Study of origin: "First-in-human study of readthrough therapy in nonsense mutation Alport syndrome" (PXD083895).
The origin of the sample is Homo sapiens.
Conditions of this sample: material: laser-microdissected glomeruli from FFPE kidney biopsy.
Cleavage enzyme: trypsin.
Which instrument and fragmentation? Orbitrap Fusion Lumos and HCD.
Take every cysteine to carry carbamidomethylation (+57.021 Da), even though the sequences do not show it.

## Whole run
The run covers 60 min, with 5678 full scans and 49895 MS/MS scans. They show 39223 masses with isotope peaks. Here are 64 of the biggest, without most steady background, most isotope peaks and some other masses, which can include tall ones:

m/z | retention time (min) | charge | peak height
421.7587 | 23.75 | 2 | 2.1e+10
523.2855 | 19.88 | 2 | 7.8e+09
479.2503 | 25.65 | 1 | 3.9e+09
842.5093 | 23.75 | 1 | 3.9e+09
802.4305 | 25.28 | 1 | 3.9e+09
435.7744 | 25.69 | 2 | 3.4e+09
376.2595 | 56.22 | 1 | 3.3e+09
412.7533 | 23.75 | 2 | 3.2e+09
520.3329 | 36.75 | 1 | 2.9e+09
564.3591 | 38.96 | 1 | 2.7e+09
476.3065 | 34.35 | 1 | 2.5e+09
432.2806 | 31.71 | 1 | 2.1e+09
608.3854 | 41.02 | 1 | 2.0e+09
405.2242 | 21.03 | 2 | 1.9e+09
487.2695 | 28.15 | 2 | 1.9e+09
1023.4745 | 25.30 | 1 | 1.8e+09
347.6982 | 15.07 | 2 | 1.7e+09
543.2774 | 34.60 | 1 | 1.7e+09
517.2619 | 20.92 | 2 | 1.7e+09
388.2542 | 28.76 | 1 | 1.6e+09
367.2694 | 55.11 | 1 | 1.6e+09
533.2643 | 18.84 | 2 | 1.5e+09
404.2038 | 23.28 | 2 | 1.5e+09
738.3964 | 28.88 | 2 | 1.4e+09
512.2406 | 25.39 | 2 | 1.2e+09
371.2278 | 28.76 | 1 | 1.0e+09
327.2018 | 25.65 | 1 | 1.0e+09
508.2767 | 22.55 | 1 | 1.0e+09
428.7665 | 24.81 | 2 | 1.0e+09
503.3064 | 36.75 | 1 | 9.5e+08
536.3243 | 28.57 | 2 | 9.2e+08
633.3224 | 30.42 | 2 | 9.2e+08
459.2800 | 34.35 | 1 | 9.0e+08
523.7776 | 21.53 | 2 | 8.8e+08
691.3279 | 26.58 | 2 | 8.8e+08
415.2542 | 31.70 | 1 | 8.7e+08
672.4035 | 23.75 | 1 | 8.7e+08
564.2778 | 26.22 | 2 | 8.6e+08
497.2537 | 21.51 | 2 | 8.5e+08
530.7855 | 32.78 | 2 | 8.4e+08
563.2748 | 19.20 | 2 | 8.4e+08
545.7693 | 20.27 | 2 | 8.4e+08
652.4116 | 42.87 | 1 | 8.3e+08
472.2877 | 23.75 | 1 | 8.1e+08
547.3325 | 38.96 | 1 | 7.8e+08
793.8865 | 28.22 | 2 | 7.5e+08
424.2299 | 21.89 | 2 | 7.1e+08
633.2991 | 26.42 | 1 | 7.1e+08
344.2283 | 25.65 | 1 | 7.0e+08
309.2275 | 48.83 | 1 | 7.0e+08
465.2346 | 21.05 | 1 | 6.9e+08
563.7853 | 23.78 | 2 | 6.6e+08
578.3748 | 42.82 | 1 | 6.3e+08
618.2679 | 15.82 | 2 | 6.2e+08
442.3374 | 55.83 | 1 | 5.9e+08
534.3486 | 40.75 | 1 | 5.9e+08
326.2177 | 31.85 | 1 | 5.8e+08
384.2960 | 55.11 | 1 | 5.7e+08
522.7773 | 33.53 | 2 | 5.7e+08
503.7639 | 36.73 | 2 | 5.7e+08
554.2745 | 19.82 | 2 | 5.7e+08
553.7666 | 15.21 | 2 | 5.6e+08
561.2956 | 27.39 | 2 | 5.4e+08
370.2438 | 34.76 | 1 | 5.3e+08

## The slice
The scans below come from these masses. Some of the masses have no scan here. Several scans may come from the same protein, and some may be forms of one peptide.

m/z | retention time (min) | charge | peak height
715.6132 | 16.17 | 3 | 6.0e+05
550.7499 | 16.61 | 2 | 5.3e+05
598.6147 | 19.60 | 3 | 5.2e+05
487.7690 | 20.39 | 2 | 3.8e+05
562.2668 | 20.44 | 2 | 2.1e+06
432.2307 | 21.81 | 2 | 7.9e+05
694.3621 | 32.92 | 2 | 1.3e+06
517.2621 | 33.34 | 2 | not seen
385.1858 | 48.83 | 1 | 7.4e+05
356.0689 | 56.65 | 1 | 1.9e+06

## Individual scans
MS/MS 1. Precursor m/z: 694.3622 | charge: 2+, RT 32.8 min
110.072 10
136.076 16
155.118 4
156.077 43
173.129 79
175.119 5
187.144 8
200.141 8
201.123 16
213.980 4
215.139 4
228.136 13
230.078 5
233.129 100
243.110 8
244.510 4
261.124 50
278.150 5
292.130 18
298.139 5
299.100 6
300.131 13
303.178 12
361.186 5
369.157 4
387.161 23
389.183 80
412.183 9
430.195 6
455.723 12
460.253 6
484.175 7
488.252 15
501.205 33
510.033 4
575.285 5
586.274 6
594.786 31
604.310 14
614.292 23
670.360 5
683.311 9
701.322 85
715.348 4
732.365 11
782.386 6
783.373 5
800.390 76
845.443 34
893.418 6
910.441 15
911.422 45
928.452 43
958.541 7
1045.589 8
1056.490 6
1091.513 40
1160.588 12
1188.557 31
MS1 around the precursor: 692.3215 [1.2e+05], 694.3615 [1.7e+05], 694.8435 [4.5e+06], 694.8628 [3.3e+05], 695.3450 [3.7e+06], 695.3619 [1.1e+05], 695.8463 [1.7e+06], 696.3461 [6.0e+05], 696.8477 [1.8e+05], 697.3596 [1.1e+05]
Peptide call: LNDSILQATEQR (confidence 90%)
Source protein: Desmoplakin (DSP, P15924)
Identified fragments: y1 (175.119), a2 (200.141), b2 (228.136), y2 (303.178), b4-H2O (412.183), b4 (430.195), y5 (604.310), y6-NH3 (715.348), y6 (732.365), y7 (845.443), y8 (958.541), y10 (1160.588)

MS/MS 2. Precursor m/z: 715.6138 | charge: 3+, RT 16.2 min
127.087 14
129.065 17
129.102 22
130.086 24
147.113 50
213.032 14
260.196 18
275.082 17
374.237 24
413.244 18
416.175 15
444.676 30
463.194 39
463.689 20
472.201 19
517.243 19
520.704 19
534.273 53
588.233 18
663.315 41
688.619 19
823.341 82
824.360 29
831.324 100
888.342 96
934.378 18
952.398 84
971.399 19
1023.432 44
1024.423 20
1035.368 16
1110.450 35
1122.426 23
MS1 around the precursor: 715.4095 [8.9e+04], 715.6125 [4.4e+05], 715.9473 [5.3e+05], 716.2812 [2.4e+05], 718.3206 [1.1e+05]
Peptide call: GSDRDGGADGM[+15.9949]SAECECNIK (confidence 99%)
Source protein: Desmoglein-1 (DSG1, Q02413), a common contaminant
Identified fragments: int(GA) (129.065), y1-H2O (129.102), y1-NH3 (130.086), y1 (147.113), y2 (260.196), int(CN) (275.082), y3 (374.237), b10 2+ (444.676), y4-NH3 (517.243), y4 (534.273), b6 (588.233), y5 (663.315), y6 (823.341), b9 (831.324), b10 (888.342), y7-H2O (934.378), y7 (952.398), y8 (1023.432), b11 (1035.368), y9 (1110.450), b12 (1122.426)

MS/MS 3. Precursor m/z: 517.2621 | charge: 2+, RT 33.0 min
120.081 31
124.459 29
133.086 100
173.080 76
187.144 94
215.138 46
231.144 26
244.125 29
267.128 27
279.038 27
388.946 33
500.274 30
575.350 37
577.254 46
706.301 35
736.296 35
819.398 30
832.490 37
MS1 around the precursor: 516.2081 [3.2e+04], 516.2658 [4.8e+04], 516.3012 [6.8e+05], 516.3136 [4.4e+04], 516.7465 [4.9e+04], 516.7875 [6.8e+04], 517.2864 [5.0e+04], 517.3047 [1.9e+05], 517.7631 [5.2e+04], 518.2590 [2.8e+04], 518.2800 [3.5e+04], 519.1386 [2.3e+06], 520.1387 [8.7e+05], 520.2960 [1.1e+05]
Peptide call: TLLEGEESR (confidence 85%); or none of these (confidence 15%)
Source protein: Keratin, type II cytoskeletal 1 (KRT1, P04264) (or a close relative), a common contaminant
Identified fragments: a2 (187.144), b2 (215.138), y5 (577.254), y6 (706.301), y7 (819.398)

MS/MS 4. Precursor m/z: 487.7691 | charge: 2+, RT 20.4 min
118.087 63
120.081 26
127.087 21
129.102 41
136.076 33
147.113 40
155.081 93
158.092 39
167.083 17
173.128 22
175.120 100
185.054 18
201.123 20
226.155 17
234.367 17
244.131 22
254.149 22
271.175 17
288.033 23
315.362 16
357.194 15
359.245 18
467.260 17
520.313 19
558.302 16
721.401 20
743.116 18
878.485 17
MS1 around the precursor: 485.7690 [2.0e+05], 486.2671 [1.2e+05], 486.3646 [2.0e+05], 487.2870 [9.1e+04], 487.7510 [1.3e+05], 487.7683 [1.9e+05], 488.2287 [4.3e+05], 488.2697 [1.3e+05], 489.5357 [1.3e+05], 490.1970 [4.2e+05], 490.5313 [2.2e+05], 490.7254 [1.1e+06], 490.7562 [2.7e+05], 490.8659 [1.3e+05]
Peptide call: no confident match

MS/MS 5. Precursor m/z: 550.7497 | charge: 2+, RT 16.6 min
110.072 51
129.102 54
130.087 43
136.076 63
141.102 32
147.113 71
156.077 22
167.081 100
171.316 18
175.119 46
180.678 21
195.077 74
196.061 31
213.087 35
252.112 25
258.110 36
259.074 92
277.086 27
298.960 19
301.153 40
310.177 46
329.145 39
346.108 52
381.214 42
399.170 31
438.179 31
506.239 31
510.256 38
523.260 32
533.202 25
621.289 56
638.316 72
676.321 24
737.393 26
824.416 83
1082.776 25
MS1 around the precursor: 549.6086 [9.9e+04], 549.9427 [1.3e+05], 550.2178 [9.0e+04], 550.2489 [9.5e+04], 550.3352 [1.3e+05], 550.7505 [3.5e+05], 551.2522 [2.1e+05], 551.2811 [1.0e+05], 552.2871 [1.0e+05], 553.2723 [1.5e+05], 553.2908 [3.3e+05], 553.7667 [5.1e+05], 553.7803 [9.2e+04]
Peptide call: EM[+15.9949]SVQEAYK (confidence 99%)
Source protein: Desmoplakin (DSP, P15924)
Identified fragments: y1-H2O (129.102), y1-NH3 (130.087), immonium Y (136.076), y1 (147.113), b2-CH4SO (213.087), int(QE) (258.110), b2-H2O (259.074), b2 (277.086), y2 (310.177), int(QEA) (329.145), b3-H2O (346.108), y3 (381.214), y4 (510.256), y5-NH3 (621.289), y5 (638.316), y7 (824.416)

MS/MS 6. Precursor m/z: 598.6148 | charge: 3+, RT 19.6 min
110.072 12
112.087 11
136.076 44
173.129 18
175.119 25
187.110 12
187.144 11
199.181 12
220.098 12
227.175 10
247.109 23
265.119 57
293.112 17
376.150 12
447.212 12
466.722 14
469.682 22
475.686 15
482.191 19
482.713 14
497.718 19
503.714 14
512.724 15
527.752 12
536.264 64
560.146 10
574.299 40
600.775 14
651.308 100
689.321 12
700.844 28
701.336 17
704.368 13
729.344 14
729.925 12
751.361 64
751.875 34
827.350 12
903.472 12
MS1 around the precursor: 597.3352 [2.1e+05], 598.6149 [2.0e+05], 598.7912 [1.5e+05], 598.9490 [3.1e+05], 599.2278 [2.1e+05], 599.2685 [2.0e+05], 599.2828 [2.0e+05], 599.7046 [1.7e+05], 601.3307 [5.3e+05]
Peptide call: EYTVTEPERDGASPSR (confidence 99%)
Source protein: Nidogen-1 (NID1, P14543)
Identified fragments: immonium R-NH3 (112.087), immonium Y (136.076), y1 (175.119), a2 (265.119), b2 (293.112), b3-H2O (376.150), y10-NH3 2+ (527.752), y10 2+ (536.264), y6 (574.299), y11 2+ (600.775), y12 2+ (651.308), y7 (689.321), y13 2+ (700.844), y14 2+ (751.361)

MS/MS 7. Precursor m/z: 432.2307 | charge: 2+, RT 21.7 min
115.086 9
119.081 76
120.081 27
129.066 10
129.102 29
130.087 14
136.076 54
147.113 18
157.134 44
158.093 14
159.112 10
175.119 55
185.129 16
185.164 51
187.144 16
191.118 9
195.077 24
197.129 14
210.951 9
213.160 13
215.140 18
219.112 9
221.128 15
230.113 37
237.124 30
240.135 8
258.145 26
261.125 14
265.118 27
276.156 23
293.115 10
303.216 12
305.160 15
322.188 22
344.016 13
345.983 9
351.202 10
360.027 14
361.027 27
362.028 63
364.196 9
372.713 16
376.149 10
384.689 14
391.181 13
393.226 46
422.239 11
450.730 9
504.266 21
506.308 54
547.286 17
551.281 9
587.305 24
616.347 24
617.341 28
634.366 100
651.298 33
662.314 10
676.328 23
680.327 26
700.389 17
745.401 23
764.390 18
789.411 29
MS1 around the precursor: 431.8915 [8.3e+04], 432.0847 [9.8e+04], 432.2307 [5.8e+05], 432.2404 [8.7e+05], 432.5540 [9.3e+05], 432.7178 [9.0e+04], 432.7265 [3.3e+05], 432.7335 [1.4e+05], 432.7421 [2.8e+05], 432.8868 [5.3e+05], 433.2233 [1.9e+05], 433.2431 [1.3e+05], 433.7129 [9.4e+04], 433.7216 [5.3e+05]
Peptide call: VLM[+15.9949]LDEK (confidence 95%)
Source protein: Glycine amidinotransferase, mitochondrial (GATM, P50440)
Identified fragments: y1-H2O (129.102), y1-NH3 (130.087), y1 (147.113), a2 (185.164), b2 (213.160), y2-H2O (258.145), y2 (276.156), y3 (391.181), y4 (504.266), y5-CH4SO (587.305), y5 (651.298), y6-CH4SO (700.389), y6 (764.390)

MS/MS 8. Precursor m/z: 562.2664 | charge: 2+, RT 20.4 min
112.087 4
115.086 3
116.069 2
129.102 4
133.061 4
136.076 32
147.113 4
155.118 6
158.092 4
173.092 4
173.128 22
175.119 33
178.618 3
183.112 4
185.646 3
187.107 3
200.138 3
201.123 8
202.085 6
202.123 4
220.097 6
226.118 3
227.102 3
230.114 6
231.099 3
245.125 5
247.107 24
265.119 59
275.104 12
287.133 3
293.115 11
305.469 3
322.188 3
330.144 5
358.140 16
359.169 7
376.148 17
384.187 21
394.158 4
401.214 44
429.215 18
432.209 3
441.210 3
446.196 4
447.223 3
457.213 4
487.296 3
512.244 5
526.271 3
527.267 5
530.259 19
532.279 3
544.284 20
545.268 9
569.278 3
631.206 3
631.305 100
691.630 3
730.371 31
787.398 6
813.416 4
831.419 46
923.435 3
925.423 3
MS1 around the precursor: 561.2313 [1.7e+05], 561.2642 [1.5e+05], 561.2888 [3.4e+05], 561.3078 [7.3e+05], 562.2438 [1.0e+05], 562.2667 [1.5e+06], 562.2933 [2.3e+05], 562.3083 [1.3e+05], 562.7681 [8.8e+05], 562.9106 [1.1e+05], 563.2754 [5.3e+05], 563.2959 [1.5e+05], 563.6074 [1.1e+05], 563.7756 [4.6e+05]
Peptide call: EYTVTEPER (confidence 99%)
Source protein: Nidogen-1 (NID1, P14543)
Identified fragments: immonium R-NH3 (112.087), immonium Y (136.076), y1-NH3 (158.092), int(TV-CO) (173.128), y1 (175.119), int(TV-H2O) (183.112), int(TV) (201.123), int(EP) (227.102), int(TE) (231.099), a2 (265.119), b2-H2O (275.104), y2-NH3 (287.133), b2 (293.115), b3-H2O (376.148), y3-NH3 (384.187), b3 (394.158), y3 (401.214), y4-H2O (512.244), y4 (530.259), y5 (631.305), y6 (730.371), y7-H2O (813.416), y7 (831.419)

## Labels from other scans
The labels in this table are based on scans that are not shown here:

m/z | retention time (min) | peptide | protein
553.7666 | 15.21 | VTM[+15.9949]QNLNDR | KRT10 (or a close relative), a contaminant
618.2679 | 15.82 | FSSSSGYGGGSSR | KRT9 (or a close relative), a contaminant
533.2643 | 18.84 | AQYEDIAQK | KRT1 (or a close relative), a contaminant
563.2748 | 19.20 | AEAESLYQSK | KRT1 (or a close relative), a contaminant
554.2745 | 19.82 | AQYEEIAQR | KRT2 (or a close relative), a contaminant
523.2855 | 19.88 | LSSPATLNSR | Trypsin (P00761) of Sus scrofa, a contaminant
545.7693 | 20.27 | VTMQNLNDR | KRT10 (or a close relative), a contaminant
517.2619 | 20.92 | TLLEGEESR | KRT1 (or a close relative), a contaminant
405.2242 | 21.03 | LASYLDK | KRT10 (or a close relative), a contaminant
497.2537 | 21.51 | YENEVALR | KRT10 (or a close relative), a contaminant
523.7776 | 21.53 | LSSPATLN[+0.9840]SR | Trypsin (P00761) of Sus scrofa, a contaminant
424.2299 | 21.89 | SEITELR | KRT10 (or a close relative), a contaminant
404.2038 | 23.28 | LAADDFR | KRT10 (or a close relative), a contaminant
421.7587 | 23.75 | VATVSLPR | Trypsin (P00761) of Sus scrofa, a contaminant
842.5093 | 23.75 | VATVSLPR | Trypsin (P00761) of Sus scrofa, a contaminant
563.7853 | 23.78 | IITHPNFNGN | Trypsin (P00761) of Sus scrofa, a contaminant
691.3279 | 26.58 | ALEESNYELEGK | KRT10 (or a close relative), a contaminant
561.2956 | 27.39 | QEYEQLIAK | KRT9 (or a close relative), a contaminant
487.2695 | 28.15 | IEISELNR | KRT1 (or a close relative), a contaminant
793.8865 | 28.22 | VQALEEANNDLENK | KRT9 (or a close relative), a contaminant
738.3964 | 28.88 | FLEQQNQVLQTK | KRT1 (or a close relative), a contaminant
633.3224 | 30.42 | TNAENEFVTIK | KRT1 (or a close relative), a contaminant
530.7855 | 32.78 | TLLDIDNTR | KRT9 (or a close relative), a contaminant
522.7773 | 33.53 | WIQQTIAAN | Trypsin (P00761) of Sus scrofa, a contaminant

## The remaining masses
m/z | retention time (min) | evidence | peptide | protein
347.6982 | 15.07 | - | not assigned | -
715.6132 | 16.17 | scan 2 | GSDRDGGADGM[+15.9949]SAECECNIK | DSG1, a contaminant
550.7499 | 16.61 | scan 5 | EM[+15.9949]SVQEAYK | DSP
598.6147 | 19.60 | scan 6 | EYTVTEPERDGASPSR | NID1
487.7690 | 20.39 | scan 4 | not assigned | -
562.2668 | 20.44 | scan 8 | EYTVTEPER | NID1
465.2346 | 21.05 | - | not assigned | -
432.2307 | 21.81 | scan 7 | VLM[+15.9949]LDEK | GATM
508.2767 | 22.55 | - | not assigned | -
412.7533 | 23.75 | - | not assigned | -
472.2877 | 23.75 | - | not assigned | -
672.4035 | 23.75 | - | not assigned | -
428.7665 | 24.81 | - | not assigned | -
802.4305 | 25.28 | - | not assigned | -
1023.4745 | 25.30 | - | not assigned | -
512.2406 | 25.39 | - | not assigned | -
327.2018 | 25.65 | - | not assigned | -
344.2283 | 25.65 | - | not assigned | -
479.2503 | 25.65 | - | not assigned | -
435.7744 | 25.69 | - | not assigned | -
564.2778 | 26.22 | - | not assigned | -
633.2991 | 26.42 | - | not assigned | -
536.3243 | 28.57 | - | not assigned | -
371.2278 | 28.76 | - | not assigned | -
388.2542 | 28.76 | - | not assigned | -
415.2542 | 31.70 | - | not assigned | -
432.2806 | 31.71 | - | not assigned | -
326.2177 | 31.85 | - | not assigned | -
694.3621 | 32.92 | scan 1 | LNDSILQATEQR | DSP
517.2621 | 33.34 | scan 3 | TLLEGEESR | KRT1 (or a close relative), a contaminant
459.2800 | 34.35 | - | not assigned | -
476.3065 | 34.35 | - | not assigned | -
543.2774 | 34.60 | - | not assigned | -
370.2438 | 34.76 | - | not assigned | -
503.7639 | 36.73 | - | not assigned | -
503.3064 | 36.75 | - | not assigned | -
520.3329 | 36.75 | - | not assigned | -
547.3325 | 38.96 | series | probably a PEG-type polymer or detergent, one of a series with steps of C2H4O | -
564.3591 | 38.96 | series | probably a PEG-type polymer or detergent, one of a series with steps of C2H4O | -
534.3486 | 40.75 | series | probably a PEG-type polymer or detergent, one of a series with steps of C2H4O | -
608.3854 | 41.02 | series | probably a PEG-type polymer or detergent, one of a series with steps of C2H4O | -
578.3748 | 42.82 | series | probably a PEG-type polymer or detergent, one of a series with steps of C2H4O | -
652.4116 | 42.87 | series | probably a PEG-type polymer or detergent, one of a series with steps of C2H4O | -
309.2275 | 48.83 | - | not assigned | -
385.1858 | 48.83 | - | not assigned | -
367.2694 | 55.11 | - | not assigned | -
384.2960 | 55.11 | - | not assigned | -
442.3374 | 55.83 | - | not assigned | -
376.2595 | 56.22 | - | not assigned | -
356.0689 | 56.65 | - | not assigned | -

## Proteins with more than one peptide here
- Scans 1 and 5: 2 peptides of Desmoplakin (DSP, P15924). These scans cover residues 1256-1267 and 2476-2484 of its 2871 residues.
- Scans 6 and 8: 2 peptides of Nidogen-1 (NID1, P14543). These scans cover residues 588-603 of its 1247 residues.